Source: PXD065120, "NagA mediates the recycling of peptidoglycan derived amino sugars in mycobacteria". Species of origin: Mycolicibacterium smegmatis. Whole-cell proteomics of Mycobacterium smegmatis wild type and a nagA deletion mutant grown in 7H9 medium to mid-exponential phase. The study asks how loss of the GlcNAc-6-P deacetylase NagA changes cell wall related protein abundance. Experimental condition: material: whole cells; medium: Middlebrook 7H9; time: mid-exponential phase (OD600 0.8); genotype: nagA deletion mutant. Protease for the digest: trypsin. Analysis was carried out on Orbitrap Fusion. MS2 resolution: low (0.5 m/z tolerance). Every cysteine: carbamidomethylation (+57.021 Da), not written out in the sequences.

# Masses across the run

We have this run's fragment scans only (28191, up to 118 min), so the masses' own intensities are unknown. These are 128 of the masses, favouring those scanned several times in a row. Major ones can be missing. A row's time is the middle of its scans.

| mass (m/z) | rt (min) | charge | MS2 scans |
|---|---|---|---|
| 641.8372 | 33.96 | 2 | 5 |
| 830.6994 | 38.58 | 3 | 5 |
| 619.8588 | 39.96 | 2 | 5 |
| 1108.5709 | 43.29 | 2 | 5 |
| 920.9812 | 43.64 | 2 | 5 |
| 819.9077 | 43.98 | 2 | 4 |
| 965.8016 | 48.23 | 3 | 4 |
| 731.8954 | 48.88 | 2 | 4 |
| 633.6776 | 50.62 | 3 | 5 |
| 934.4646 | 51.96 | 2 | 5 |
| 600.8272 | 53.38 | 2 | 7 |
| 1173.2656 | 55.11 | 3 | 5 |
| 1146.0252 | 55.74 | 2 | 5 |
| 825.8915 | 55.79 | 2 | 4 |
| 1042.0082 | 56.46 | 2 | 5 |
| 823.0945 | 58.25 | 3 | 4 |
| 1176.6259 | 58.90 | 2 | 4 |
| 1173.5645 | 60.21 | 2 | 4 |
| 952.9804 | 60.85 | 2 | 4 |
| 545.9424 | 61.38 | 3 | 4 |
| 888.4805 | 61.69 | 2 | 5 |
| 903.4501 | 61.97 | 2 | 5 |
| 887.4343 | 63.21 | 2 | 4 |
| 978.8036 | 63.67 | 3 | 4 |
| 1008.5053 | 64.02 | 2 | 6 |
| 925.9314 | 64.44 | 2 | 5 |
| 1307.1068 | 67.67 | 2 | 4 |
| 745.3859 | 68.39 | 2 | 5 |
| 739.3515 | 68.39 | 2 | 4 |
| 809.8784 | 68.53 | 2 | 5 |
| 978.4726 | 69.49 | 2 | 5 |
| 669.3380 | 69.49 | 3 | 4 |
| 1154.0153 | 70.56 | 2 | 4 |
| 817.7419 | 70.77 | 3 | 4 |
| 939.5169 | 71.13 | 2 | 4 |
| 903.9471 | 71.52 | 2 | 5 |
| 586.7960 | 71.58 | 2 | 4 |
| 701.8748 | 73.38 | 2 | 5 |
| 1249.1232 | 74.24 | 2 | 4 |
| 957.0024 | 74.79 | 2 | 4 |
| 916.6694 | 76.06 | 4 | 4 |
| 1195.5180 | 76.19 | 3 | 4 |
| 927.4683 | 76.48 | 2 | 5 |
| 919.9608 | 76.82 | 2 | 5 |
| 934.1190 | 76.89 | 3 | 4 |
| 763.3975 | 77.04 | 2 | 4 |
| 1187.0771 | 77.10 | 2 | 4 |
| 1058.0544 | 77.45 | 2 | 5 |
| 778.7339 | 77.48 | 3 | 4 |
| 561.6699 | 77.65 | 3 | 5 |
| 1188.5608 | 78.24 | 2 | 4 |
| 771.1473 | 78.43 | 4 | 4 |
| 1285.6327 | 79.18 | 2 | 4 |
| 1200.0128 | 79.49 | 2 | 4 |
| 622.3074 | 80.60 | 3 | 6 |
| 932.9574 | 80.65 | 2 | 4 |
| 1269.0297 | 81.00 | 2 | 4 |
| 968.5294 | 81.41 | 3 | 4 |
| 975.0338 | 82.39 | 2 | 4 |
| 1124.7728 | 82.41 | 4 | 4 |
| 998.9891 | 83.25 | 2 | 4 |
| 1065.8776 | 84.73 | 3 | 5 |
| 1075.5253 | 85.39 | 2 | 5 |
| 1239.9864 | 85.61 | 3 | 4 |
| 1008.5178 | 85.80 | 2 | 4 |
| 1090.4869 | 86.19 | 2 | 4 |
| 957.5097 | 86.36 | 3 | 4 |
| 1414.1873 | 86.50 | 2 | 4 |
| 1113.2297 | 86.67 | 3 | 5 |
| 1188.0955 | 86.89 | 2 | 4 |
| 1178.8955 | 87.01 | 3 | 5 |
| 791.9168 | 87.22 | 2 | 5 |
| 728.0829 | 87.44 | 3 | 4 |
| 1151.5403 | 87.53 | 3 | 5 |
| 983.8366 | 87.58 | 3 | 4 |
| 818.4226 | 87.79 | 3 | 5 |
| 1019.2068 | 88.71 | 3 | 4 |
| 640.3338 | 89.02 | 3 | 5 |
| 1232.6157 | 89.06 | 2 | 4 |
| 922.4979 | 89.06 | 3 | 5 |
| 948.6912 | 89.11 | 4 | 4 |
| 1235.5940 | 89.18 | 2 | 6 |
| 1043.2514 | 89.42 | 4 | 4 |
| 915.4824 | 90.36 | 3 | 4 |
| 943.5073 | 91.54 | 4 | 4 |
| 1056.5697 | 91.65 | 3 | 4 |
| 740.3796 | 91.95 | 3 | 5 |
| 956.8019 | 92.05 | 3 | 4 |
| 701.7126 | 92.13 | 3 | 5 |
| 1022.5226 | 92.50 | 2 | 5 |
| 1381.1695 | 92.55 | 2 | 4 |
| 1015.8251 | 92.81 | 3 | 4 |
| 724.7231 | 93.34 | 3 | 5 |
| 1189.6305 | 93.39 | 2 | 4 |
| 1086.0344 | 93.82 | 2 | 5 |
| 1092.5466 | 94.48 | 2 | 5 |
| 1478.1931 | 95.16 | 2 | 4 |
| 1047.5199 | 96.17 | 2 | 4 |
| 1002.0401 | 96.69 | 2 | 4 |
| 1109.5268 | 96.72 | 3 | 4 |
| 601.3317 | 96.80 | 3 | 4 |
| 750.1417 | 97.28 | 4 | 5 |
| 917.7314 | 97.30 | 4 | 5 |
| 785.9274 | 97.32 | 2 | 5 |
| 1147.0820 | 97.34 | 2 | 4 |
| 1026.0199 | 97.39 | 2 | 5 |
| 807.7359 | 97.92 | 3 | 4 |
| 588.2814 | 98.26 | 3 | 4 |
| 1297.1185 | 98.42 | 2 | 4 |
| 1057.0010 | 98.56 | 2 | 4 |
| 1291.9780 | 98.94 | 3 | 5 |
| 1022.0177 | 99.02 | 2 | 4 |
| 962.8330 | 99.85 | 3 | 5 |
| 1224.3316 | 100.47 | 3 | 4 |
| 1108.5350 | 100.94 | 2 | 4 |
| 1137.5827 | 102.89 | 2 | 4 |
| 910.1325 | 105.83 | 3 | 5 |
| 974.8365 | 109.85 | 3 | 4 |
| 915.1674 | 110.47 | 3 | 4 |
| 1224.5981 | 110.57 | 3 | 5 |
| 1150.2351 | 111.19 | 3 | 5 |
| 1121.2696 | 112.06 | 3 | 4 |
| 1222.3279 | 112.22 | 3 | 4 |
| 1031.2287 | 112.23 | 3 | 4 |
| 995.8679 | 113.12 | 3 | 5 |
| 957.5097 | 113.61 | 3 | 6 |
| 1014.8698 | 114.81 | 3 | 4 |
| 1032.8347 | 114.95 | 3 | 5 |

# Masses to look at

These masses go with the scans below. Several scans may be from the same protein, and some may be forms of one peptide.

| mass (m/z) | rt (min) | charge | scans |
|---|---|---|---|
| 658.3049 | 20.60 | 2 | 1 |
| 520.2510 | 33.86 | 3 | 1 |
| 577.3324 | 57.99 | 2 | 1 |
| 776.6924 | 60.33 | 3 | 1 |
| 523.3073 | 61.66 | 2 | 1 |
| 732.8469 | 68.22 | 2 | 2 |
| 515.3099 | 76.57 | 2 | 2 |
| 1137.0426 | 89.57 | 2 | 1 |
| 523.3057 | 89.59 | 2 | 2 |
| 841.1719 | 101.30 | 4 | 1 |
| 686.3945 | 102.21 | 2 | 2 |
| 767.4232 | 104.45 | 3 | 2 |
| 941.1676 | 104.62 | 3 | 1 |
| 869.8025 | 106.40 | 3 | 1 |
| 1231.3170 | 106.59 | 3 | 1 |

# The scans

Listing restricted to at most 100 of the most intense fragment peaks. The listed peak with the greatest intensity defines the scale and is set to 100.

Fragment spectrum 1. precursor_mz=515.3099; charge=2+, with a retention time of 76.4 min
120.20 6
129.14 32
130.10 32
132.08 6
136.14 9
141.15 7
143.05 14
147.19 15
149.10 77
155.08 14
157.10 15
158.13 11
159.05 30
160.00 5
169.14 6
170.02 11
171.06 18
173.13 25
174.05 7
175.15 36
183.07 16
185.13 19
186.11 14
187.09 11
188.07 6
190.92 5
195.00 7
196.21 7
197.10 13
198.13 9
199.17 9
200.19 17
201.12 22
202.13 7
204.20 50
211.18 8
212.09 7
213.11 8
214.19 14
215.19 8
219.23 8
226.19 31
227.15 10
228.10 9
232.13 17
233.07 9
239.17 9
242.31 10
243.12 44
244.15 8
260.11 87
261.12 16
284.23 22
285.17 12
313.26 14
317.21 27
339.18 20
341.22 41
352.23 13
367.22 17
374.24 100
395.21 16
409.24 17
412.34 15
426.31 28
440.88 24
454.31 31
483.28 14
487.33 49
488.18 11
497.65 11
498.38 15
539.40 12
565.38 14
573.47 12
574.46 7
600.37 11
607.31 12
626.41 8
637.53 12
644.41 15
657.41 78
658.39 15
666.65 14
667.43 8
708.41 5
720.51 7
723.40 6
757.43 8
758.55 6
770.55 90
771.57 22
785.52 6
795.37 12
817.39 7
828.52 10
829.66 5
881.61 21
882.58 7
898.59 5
Peak labels:
147.19 → y1
204.20 → y2
317.21 → y3
374.24 → y4
487.33 → y5
600.37 → y6
657.41 → y7
770.55 → y8
898.59 → y9
260.11 → b2
129.14 → y1-H2O
243.12 → b2-NH3
232.13 → a2
488.18 → y5 M+1
658.39 → y7 M+1
771.57 → y8 M+1
Sequence: MQLGLIGLGK
Probability: 0.99
Protein: 6-phosphogluconate dehydrogenase, decarboxylating (MSMEG_0002, A0QND7)

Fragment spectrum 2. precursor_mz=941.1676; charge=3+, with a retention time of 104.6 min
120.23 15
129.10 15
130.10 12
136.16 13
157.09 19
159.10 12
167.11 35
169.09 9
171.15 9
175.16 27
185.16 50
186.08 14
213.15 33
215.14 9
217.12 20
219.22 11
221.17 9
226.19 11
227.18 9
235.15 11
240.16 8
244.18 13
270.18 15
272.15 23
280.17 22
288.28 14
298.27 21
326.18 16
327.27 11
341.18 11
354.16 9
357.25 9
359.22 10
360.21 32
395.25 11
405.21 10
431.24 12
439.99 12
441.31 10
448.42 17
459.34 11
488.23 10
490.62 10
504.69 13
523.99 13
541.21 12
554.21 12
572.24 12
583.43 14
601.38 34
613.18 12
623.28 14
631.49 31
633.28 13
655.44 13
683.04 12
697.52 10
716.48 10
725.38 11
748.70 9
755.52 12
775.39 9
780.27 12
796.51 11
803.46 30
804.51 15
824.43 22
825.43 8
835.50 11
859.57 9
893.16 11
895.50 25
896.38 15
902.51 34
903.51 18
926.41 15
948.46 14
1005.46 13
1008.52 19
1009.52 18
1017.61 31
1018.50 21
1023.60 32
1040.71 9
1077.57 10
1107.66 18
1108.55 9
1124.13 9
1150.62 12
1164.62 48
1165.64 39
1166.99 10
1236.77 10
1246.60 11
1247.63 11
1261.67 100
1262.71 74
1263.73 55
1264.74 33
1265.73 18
Peak labels:
175.16 → y1
288.28 → y2
359.22 → y3
488.23 → y4
601.38 → y5
716.48 → y6
803.46 → y7
902.51 → y8
1017.61 → y9
1261.67 → y11
631.49 → y11²⁺
725.38 → b7
824.43 → b8
895.50 → b9
448.42 → b9²⁺
1008.52 → b10
1107.66 → b11
157.09 → y1-H2O
270.18 → y2-H2O
221.17 → a2
1164.62 → y10 or b12
804.51 → y7 M+1
825.43 → b8 M+1
896.38 → b9 M+1
903.51 → y8 M+1
1018.50 → y9 M+1
1108.55 → b11 M+1
1262.71 → y11 M+1
Sequence: FTGANPHVAIVGVPSLPFDVSDLEALR
Probability: 0.99
Protein: Anion-transporting ATPase (MSMEI_6034, I7GFH8)

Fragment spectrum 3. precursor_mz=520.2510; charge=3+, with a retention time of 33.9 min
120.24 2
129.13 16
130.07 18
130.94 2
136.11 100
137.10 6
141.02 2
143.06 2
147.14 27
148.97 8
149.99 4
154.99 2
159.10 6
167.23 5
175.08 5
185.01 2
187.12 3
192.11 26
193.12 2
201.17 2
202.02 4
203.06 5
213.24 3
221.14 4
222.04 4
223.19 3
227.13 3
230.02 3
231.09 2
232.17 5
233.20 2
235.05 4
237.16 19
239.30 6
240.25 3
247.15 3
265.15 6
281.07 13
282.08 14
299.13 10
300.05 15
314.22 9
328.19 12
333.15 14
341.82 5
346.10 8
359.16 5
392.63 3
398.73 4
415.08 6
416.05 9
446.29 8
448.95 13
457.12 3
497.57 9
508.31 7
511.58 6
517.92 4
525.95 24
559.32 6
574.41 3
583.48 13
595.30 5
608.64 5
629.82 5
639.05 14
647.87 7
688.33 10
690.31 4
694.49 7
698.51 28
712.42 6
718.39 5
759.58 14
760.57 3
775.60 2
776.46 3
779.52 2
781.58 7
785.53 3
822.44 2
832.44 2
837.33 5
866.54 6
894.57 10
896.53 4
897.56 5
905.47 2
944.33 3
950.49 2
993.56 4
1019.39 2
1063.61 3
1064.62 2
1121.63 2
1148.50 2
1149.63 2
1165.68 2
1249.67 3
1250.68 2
Peak labels:
147.14 → y1
333.15 → y3
446.29 → y4
559.32 → y5
688.33 → y6
759.58 → y7
896.53 → y8
448.95 → y8²⁺
993.56 → y9
497.57 → y9²⁺
525.95 → y10²⁺
1165.68 → y11
583.48 → y11²⁺
647.87 → y12²⁺
698.51 → y13²⁺
265.15 → b2
129.13 → y1-H2O
130.07 → y1-NH3
639.05 → y12-H2O²⁺
247.15 → b2-H2O
237.16 → a2
136.11 → immonium Y
760.57 → y7 M+1
Sequence: YTEDGPHAELLGEK
Probability: 0.99
Protein: 6-phosphogluconate dehydrogenase, decarboxylating (MSMEG_0002, A0QND7)

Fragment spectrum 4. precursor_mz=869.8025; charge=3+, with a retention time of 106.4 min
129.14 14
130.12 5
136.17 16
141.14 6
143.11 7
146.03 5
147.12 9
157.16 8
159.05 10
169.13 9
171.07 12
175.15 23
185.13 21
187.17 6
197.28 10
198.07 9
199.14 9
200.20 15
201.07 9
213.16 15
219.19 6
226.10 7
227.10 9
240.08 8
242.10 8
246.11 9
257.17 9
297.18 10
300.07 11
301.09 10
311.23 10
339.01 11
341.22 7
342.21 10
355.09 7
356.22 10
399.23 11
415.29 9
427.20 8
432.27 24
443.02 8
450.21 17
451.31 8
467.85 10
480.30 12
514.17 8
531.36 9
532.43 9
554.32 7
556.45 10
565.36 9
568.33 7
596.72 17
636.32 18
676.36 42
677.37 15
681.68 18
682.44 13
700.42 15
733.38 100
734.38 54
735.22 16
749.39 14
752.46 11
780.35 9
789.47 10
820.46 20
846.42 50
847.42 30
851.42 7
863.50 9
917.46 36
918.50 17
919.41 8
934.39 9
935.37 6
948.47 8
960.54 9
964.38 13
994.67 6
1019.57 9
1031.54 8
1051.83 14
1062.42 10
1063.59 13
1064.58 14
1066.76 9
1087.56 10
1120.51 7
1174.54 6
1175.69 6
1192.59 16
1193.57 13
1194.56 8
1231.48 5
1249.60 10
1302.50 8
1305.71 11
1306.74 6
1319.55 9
Peak labels:
175.15 → y1
480.30 → y4
676.36 → y6
733.38 → y7
846.42 → y8
917.46 → y9
1087.56 → y11
213.16 → b2
342.21 → b3
964.38 → b8
1063.59 → b9
1192.59 → b10
1305.71 → b11
789.47 → b15²⁺
1064.58 → b21²⁺
157.16 → y1-H2O
1031.54 → y21-H2O²⁺
780.35 → b15-H2O²⁺
185.13 → a2
159.05 → immonium W
677.37 → y6 M+1
734.38 → y7 M+1
847.42 → y8 M+1
918.50 → y9 M+1
1193.57 → b10 M+1
1306.74 → b11 M+1
Sequence: IVEWLDHAVELGASGLALGPVFASR
Probability: 0.99
Protein: Alpha-amylase 3 (MSMEG_3576, A0QY91)

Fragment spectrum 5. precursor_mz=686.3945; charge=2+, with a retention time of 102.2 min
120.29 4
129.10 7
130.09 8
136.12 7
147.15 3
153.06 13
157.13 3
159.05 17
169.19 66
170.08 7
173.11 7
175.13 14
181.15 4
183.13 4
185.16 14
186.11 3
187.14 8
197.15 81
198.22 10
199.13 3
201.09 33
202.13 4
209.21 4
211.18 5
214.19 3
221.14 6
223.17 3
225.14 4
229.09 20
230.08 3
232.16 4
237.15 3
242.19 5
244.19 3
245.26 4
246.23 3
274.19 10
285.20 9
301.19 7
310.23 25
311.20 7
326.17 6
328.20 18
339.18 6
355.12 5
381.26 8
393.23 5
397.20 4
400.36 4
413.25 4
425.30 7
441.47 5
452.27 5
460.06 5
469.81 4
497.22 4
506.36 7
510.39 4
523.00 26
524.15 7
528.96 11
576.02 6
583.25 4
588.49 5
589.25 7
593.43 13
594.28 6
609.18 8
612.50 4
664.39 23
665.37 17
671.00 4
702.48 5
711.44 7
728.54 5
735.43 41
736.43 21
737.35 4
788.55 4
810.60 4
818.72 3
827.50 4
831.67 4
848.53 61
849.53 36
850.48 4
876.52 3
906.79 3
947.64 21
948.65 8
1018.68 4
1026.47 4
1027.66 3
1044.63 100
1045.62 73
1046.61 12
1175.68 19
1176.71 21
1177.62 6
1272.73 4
Peak labels:
175.13 → y1
393.23 → y3
593.43 → y5
664.39 → y6
735.43 → y7
848.53 → y8
947.64 → y9
1044.63 → y10
523.00 → y10²⁺
1175.68 → y11
1272.73 → y12
197.15 → b2
328.20 → b3
425.30 → b4
157.13 → y1-H2O
229.09 → y2-NH3
310.23 → b3-H2O
169.19 → a2
397.20 → a4
594.28 → y5 M+1
736.43 → y7 M+1
849.53 → y8 M+1
948.65 → y9 M+1
1045.62 → y10 M+1
Sequence: VPMPVIAASLFAR
Probability: 0.99
Protein: 6-phosphogluconate dehydrogenase, decarboxylating (MSMEG_0002, A0QND7)

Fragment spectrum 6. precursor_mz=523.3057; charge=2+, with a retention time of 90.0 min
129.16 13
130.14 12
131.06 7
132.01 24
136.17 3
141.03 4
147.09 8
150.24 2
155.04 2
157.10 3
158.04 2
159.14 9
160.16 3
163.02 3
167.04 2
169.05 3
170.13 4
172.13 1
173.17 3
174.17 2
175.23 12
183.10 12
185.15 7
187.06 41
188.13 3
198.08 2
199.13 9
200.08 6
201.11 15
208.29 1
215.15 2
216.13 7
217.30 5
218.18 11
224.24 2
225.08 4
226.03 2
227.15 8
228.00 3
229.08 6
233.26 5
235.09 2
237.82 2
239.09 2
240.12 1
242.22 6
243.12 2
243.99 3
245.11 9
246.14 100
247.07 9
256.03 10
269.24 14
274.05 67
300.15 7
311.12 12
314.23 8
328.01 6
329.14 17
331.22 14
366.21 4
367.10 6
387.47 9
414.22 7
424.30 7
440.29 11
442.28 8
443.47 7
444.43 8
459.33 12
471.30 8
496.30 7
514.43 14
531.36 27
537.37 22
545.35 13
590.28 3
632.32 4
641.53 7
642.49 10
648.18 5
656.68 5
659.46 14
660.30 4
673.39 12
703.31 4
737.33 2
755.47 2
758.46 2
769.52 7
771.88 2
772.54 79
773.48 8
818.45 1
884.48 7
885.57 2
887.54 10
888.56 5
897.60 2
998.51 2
Peak labels:
147.09 → y1
218.18 → y2
331.22 → y3
444.43 → y4
531.36 → y5
659.46 → y6
772.54 → y7
274.05 → b2
129.16 → y1-H2O
201.11 → y2-NH3
314.23 → y3-NH3
755.47 → y7-NH3
246.14 → a2
514.43 → precursor-H2O²⁺
159.14 → immonium W
660.30 → y6 M+1
773.48 → y7 M+1
Sequence: SWLQSLLAK
Probability: 0.99
Protein: 6-phosphogluconate dehydrogenase, decarboxylating (MSMEG_0002, A0QND7)

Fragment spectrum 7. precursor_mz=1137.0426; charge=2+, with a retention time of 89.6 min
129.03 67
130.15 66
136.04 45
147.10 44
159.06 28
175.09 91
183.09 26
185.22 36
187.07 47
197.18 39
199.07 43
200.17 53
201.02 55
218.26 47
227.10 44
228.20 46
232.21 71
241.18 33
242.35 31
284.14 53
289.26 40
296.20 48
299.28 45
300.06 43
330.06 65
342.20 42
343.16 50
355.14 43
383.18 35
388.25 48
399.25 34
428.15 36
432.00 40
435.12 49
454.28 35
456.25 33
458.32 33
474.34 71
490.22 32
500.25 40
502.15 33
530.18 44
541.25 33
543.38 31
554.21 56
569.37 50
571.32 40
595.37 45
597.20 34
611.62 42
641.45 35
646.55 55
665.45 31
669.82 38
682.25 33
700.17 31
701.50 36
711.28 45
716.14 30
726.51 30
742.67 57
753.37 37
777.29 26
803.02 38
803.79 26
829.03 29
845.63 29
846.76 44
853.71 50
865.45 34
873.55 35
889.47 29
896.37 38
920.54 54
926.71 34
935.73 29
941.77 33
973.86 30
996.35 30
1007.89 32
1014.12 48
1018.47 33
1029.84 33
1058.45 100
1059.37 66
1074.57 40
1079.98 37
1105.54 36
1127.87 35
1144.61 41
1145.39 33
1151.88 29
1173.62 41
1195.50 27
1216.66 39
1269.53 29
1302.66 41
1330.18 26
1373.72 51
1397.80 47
Peak labels:
175.09 → y1
474.34 → y4
646.55 → y6
1058.45 → y10
1173.62 → y11
1302.66 → y12
1373.72 → y13
201.02 → b2
330.06 → b3
716.14 → b7
829.03 → b8
183.09 → b2-H2O
1127.87 → precursor-H2O²⁺
1059.37 → y10 M+1
Sequence: AEEAADELAAEDPDSLTASVLR
Probability: 0.99
Protein: Anion-transporting ATPase (MSMEI_6034, I7GFH8)

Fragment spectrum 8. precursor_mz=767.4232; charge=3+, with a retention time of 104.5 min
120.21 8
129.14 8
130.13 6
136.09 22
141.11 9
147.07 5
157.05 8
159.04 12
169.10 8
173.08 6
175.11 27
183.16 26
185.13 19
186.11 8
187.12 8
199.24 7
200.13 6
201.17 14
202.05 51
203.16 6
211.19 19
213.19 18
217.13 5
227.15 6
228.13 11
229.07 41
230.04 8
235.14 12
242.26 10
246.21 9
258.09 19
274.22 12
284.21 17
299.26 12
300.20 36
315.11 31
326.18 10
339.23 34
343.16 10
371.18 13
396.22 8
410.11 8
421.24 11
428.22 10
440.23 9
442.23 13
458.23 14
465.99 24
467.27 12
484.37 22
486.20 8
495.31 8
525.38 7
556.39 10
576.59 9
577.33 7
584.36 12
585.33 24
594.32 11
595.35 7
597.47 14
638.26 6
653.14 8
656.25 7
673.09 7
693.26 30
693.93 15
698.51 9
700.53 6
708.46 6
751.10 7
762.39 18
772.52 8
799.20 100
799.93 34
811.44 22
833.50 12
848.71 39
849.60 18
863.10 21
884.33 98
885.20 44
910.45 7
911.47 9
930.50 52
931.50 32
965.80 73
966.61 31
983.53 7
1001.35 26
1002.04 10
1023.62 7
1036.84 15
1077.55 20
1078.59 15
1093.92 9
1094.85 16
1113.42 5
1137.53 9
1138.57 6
Peak labels:
175.11 → y1
274.22 → y2
484.37 → y4
597.47 → y5
693.26 → y11²⁺
799.20 → y13²⁺
848.71 → y14²⁺
884.33 → y15²⁺
965.80 → y16²⁺
1001.35 → y17²⁺
1036.84 → y18²⁺
229.07 → b2
300.20 → b3
371.18 → b4
157.05 → y1-H2O
467.27 → y4-NH3
211.19 → b2-H2O
201.17 → a2
577.33 → a6
120.21 → immonium F
136.09 → immonium Y
159.04 → immonium W
Sequence: LDAAYAVPDRFWAQVLPIVR
Probability: 0.99
Protein: Alpha-amylase 3 (MSMEG_3576, A0QY91)

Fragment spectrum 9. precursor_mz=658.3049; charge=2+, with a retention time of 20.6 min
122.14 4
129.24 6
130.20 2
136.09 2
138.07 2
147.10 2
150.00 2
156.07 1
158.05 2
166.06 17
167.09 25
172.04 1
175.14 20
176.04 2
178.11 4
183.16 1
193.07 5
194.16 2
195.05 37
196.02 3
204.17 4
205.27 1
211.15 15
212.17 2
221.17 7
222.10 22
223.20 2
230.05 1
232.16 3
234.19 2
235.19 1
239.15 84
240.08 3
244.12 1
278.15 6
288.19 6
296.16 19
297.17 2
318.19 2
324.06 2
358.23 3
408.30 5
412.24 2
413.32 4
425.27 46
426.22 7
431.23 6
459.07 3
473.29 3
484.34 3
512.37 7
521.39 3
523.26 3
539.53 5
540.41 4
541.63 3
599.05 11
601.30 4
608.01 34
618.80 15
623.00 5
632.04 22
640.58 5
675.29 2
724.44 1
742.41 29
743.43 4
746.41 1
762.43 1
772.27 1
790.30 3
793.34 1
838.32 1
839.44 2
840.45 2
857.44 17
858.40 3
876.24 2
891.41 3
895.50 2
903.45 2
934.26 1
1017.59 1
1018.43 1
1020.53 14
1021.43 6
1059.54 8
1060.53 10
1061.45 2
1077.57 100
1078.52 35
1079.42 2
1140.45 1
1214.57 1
Peak labels:
175.14 → y1
288.19 → y2
425.27 → y3
742.41 → y6
857.44 → y7
1020.53 → y8
1077.57 → y9
608.01 → y10²⁺
239.15 → b2
296.16 → b3
675.29 → b6
891.41 → b8
408.30 → y3-NH3
523.26 → y4-NH3
1059.54 → y9-H2O
1060.53 → y9-NH3
599.05 → y10-H2O²⁺
221.17 → b2-H2O
222.10 → b2-NH3
278.15 → b3-H2O
211.15 → a2
431.23 → a4
426.22 → y3 M+1
743.43 → y6 M+1
858.40 → y7 M+1
1021.43 → y8 M+1
1061.45 → y9-NH3 M+1
1078.52 → y9 M+1
Sequence: THGYDTTDHLR
Probability: 0.99
Protein: Alpha-amylase 3 (MSMEG_3576, A0QY91)

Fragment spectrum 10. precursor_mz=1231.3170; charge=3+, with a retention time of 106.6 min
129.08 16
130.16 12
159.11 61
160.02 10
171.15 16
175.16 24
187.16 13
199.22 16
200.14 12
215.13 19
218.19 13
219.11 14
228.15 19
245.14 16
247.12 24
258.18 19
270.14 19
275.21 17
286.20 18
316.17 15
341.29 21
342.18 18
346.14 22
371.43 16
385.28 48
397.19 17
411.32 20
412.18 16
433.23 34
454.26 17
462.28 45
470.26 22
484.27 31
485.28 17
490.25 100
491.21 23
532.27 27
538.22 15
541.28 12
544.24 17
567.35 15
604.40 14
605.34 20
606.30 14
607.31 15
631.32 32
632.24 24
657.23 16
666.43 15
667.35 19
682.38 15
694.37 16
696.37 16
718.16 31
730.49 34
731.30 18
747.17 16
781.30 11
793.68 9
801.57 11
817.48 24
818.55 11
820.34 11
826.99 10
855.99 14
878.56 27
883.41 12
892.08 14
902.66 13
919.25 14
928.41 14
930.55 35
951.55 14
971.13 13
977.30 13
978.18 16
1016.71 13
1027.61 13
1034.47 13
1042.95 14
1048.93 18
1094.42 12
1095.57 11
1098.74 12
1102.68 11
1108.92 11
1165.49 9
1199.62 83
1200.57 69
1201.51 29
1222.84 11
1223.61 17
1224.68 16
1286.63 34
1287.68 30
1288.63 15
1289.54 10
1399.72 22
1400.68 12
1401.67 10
Peak labels:
175.16 → y1
433.23 → y4
490.25 → y5
605.34 → y6
718.16 → y7
817.48 → y8
930.55 → y9
1102.68 → y11
1199.62 → y12
1286.63 → y13
1399.72 → y14
199.22 → b2
385.28 → b3
484.27 → b4
631.32 → b5
730.49 → b6
977.30 → b18²⁺
245.14 → y2-NH3
171.15 → a2
159.11 → immonium W
491.21 → y5 M+1
731.30 → b6 M+1
818.55 → y8 M+1
1200.57 → y12 M+1
1287.68 → y13 M+1
1400.68 → y14 M+1
Sequence: VVWVM(+15.99)VPSGTITHSTIVELAGVLSPGDLVIDGGNSR
Probability: 0.99
Protein: 6-phosphogluconate dehydrogenase, decarboxylating (MSMEG_0002, A0QND7)

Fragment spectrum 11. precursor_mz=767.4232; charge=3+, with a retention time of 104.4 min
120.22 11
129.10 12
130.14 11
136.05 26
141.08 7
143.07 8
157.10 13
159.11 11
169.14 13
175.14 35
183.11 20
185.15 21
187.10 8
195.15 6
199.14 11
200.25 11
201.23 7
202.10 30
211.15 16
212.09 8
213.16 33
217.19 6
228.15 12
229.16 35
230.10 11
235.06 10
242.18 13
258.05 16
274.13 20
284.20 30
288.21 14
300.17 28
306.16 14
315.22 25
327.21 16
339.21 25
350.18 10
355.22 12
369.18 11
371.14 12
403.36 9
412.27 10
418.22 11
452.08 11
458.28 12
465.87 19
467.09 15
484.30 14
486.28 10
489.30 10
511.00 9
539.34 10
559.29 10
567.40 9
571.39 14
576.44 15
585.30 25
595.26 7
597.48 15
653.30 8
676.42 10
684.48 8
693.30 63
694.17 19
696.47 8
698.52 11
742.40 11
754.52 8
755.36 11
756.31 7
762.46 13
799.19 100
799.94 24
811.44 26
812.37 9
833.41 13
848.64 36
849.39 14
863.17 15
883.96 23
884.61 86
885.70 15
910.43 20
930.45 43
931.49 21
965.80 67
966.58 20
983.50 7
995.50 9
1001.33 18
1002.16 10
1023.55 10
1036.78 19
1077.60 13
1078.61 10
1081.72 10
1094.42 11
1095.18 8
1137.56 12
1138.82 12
The same precursor as scan 8 and at about the same time. The peaks in common include that scan's y5, y11²⁺, y13²⁺, y14²⁺, y15²⁺, y16²⁺, y17²⁺ and y18²⁺.
Peak labels:
175.14 → y1
274.13 → y2
484.30 → y4
597.48 → y5
696.47 → y6
1081.72 → y9
693.30 → y11²⁺
799.19 → y13²⁺
848.64 → y14²⁺
883.96 → y15²⁺
965.80 → y16²⁺
1001.33 → y17²⁺
1036.78 → y18²⁺
1094.42 → y19²⁺
229.16 → b2
300.17 → b3
371.14 → b4
157.10 → y1-H2O
211.15 → b2-H2O
120.22 → immonium F
136.05 → immonium Y
159.11 → immonium W
Sequence: LDAAYAVPDRFWAQVLPIVR
Probability: 0.99
Protein: Alpha-amylase 3 (MSMEG_3576, A0QY91)

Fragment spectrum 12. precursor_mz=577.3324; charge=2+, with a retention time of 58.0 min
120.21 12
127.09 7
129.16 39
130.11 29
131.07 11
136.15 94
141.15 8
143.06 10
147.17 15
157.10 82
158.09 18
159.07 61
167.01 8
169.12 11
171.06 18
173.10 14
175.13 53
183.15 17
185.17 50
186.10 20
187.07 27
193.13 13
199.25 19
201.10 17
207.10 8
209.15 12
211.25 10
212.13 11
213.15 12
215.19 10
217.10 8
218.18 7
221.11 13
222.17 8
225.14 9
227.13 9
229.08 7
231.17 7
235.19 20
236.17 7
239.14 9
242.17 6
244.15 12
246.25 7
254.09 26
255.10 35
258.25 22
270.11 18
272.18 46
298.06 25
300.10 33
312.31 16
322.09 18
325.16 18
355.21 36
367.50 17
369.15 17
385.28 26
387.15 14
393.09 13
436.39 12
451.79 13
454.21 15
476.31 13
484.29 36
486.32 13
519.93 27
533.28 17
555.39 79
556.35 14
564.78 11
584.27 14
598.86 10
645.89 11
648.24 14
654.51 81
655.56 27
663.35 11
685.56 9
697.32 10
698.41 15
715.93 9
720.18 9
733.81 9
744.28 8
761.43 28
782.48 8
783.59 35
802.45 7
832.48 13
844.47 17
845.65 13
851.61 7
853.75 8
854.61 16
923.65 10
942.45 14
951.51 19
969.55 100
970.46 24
Peak labels:
175.13 → y1
486.32 → y4
685.56 → y6
782.48 → y7
157.10 → y1-H2O
355.21 → y3-H2O
231.17 → a2
Sequence: EELPAQLVVR
Probability: 0.45
Other contenders: LPSGSRRAGPR (0.05)
Protein: ferredoxin--NADP(+) reductase (MSMEG2086, A4ZHS2), if the peptide is right

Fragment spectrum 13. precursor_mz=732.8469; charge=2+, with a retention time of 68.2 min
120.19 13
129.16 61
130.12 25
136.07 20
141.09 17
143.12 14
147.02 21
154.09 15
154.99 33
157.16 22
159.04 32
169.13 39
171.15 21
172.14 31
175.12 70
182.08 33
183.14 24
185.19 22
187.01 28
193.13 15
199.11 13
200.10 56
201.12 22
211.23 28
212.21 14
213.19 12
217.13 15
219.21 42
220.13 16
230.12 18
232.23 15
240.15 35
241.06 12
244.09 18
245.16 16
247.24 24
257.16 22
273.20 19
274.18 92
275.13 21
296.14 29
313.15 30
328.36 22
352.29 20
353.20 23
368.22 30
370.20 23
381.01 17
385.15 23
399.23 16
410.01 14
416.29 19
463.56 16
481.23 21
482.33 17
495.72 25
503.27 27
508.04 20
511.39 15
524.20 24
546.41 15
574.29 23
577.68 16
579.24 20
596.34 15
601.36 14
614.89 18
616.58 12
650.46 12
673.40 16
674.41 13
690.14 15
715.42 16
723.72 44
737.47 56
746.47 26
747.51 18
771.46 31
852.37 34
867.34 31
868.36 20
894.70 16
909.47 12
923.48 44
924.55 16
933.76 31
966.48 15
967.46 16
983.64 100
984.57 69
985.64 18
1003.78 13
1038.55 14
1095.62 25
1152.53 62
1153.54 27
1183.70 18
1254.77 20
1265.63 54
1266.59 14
Peak labels:
175.12 → y1
579.24 → y4
650.46 → y5
737.47 → y6
852.37 → y7
923.48 → y8
1038.55 → y9
1095.62 → y10
1152.53 → y11
1265.63 → y12
200.10 → b2
313.15 → b3
370.20 → b4
157.16 → y1-H2O
182.08 → b2-H2O
296.14 → b3-NH3
352.29 → b4-H2O
353.20 → b4-NH3
524.20 → b6-H2O
172.14 → a2
399.23 → a5
723.72 → precursor-H2O²⁺
120.19 → immonium F
159.04 → immonium W
924.55 → y8 M+1
1153.54 → y11 M+1
1266.59 → y12 M+1
Sequence: QALGGDADSAAWFR
Probability: 0.99
Protein: Alpha-amylase 3 (MSMEG_3576, A0QY91)

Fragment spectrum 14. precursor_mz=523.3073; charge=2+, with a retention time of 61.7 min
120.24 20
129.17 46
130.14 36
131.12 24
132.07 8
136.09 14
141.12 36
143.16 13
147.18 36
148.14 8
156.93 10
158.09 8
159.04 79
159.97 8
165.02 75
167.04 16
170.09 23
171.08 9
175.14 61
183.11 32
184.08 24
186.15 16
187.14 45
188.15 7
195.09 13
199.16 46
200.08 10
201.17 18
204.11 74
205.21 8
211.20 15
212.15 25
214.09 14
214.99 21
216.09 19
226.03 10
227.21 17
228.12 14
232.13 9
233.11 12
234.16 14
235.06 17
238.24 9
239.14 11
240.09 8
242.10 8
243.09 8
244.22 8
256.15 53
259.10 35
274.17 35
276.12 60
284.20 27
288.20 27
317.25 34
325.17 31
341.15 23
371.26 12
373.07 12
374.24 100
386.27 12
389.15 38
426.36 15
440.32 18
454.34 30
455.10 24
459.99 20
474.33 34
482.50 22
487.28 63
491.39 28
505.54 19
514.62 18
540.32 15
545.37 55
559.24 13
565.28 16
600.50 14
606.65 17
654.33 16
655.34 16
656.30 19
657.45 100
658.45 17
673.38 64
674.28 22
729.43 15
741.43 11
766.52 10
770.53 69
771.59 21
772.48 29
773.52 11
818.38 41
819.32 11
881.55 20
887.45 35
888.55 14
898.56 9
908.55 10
Compared with scan 1, the neutral mass is about 15.99 Da heavier. Recurring here: scan 1's y2, y3, y4, y5, y6, y7, y8 and y9. Shifted by that mass: that scan's b2 to 276.12.
Peak labels:
147.18 → y1
204.11 → y2
317.25 → y3
374.24 → y4
487.28 → y5
244.22 → y5²⁺
600.50 → y6
657.45 → y7
770.53 → y8
898.56 → y9
276.12 → b2
389.15 → b3
559.24 → b5
729.43 → b7
129.17 → y1-H2O
186.15 → y2-H2O
259.10 → b2-NH3
371.26 → b3-H2O
655.34 → b6-NH3
881.55 → b9-H2O or y9-NH3
658.45 → y7 M+1
771.59 → y8 M+1
Sequence: M(+15.99)QLGLIGLGK
Probability: 0.99
Protein: 6-phosphogluconate dehydrogenase, decarboxylating (MSMEG_0002, A0QND7)

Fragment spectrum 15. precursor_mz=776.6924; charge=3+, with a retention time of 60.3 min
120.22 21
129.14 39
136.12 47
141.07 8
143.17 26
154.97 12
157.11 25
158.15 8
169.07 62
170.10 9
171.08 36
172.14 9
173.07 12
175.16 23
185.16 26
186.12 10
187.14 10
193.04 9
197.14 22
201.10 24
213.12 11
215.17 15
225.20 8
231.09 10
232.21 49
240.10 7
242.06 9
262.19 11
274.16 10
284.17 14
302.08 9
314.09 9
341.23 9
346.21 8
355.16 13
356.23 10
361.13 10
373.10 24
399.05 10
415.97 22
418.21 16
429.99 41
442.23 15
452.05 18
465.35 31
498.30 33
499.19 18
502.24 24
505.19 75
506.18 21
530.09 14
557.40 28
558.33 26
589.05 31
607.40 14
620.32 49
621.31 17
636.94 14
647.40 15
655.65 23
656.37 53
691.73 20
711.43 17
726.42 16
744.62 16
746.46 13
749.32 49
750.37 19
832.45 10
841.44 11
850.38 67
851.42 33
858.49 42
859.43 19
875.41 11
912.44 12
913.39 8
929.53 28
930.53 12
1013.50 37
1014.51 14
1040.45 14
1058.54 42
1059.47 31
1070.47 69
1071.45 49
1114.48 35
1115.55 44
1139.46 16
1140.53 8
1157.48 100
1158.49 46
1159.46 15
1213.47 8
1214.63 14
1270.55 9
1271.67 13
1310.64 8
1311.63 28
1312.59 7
Peak labels:
175.16 → y1
232.21 → y2
361.13 → y3
418.21 → y4
505.19 → y5
620.32 → y6
749.32 → y7
850.38 → y8
1013.50 → y9
1070.47 → y10
1157.48 → y11
1270.55 → y12
185.16 → b2
442.23 → b4
557.40 → b5
711.43 → b7
858.49 → b8
429.99 → b8²⁺
929.53 → b9
465.35 → b9²⁺
1058.54 → b10
215.17 → y2-NH3
841.44 → b8-NH3
912.44 → b17²⁺ or b9-NH3
120.22 → immonium F
136.12 → immonium Y
506.18 → y5 M+1
621.31 → y6 M+1
750.37 → y7 M+1
851.42 → y8 M+1
859.43 → b8 M+1
930.53 → b9 M+1
1014.51 → y9 M+1
1059.47 → b10 M+1
1071.45 → y10 M+1
1158.49 → y11 M+1
Sequence: ALKEDPGFAEISGYTEDSGEGR
Probability: 0.99
Protein: 6-phosphogluconate dehydrogenase, decarboxylating (MSMEG_0002, A0QND7)

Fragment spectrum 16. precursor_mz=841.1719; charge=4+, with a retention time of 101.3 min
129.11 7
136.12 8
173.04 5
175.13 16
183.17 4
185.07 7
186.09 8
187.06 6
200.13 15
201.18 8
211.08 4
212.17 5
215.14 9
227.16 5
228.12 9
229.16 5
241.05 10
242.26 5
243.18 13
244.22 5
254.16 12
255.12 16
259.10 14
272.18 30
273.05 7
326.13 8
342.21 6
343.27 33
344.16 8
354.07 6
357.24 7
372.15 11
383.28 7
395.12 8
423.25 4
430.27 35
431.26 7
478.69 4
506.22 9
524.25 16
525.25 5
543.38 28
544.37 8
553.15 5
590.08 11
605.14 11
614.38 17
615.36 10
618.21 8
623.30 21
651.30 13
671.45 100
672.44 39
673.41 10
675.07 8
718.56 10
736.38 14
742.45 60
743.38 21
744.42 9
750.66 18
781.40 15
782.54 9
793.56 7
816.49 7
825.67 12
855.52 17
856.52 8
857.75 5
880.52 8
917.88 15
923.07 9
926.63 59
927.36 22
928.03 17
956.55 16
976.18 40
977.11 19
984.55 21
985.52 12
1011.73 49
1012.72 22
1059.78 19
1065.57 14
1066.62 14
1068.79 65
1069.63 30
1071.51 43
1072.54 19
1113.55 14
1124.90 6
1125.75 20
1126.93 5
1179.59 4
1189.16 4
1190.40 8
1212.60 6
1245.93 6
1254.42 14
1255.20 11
Peak labels:
175.13 → y1
272.18 → y2
343.27 → y3
430.27 → y4
543.38 → y5
614.38 → y6
671.45 → y7
742.45 → y8
855.52 → y9
984.55 → y10
1113.55 → y11
395.12 → b4
524.25 → b5
623.30 → b6
736.38 → b7
956.55 → b9
478.69 → b9²⁺
1071.51 → b10
825.67 → b15²⁺
926.63 → b17²⁺
976.18 → b18²⁺
651.30 → b18³⁺
1011.73 → b19²⁺
1068.79 → b20²⁺
750.66 → b21³⁺
1254.42 → b23²⁺
254.16 → y2-H2O
255.12 → y2-NH3
183.17 → b2-H2O
506.22 → b5-H2O
173.04 → a2
136.12 → immonium Y
431.26 → y4 M+1
544.37 → y5 M+1
672.44 → y7 M+1
743.38 → y8 M+1
856.52 → y9 M+1
985.52 → y10 M+1
1072.54 → b10 M+1
Sequence: EAGHEVIGYDPRPEVSDVANLEELAGALSAPR
Probability: 0.99
Protein: 6-phosphogluconate dehydrogenase, decarboxylating (MSMEG_0002, A0QND7)

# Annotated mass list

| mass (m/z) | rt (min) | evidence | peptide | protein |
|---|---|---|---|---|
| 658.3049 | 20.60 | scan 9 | THGYDTTDHLR | Alpha-amylase 3 (A0QY91) |
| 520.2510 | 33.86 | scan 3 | YTEDGPHAELLGEK | 6-phosphogluconate dehydrogenase, decarboxylating (A0QND7) |
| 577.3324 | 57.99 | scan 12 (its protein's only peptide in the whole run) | EELPAQLVVR (only a guess) | ferredoxin--NADP(+) reductase (A4ZHS2), if the peptide is right (rests on one peptide) |
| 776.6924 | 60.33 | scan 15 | ALKEDPGFAEISGYTEDSGEGR | 6-phosphogluconate dehydrogenase, decarboxylating (A0QND7) |
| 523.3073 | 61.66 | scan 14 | M(+15.99)QLGLIGLGK | 6-phosphogluconate dehydrogenase, decarboxylating (A0QND7) |
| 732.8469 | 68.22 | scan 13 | QALGGDADSAAWFR | Alpha-amylase 3 (A0QY91) |
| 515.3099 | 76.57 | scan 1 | MQLGLIGLGK | 6-phosphogluconate dehydrogenase, decarboxylating (A0QND7) |
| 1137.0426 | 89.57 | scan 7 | AEEAADELAAEDPDSLTASVLR | Anion-transporting ATPase (I7GFH8) |
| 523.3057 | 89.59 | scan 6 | SWLQSLLAK | 6-phosphogluconate dehydrogenase, decarboxylating (A0QND7) |
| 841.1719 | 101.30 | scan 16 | EAGHEVIGYDPRPEVSDVANLEELAGALSAPR | 6-phosphogluconate dehydrogenase, decarboxylating (A0QND7) |
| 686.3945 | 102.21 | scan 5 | VPMPVIAASLFAR | 6-phosphogluconate dehydrogenase, decarboxylating (A0QND7) |
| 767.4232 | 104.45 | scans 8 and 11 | LDAAYAVPDRFWAQVLPIVR | Alpha-amylase 3 (A0QY91) |
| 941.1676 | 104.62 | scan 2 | FTGANPHVAIVGVPSLPFDVSDLEALR | Anion-transporting ATPase (I7GFH8) |
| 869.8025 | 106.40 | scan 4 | IVEWLDHAVELGASGLALGPVFASR | Alpha-amylase 3 (A0QY91) |
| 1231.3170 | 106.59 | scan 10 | VVWVM(+15.99)VPSGTITHSTIVELAGVLSPGDLVIDGGNSR | 6-phosphogluconate dehydrogenase, decarboxylating (A0QND7) |

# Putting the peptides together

- Scans 1, 3, 5, 6, 10, 14, 15 and 16: 7 peptides of 6-phosphogluconate dehydrogenase, decarboxylating (MSMEG_0002, A0QND7). These scans cover residues 1-10, 21-102, 211-241 and 252-264 of its 297 residues.
- Scans 2 and 7: 2 peptides of Anion-transporting ATPase (MSMEI_6034, I7GFH8). These scans cover residues 297-318 and 337-363 of its 376 residues.
- Scans 4, 8, 9, 11 and 13: 4 peptides of Alpha-amylase 3 (MSMEG_3576, A0QY91). These scans cover residues 40-75, 118-131 and 177-196 of its 435 residues.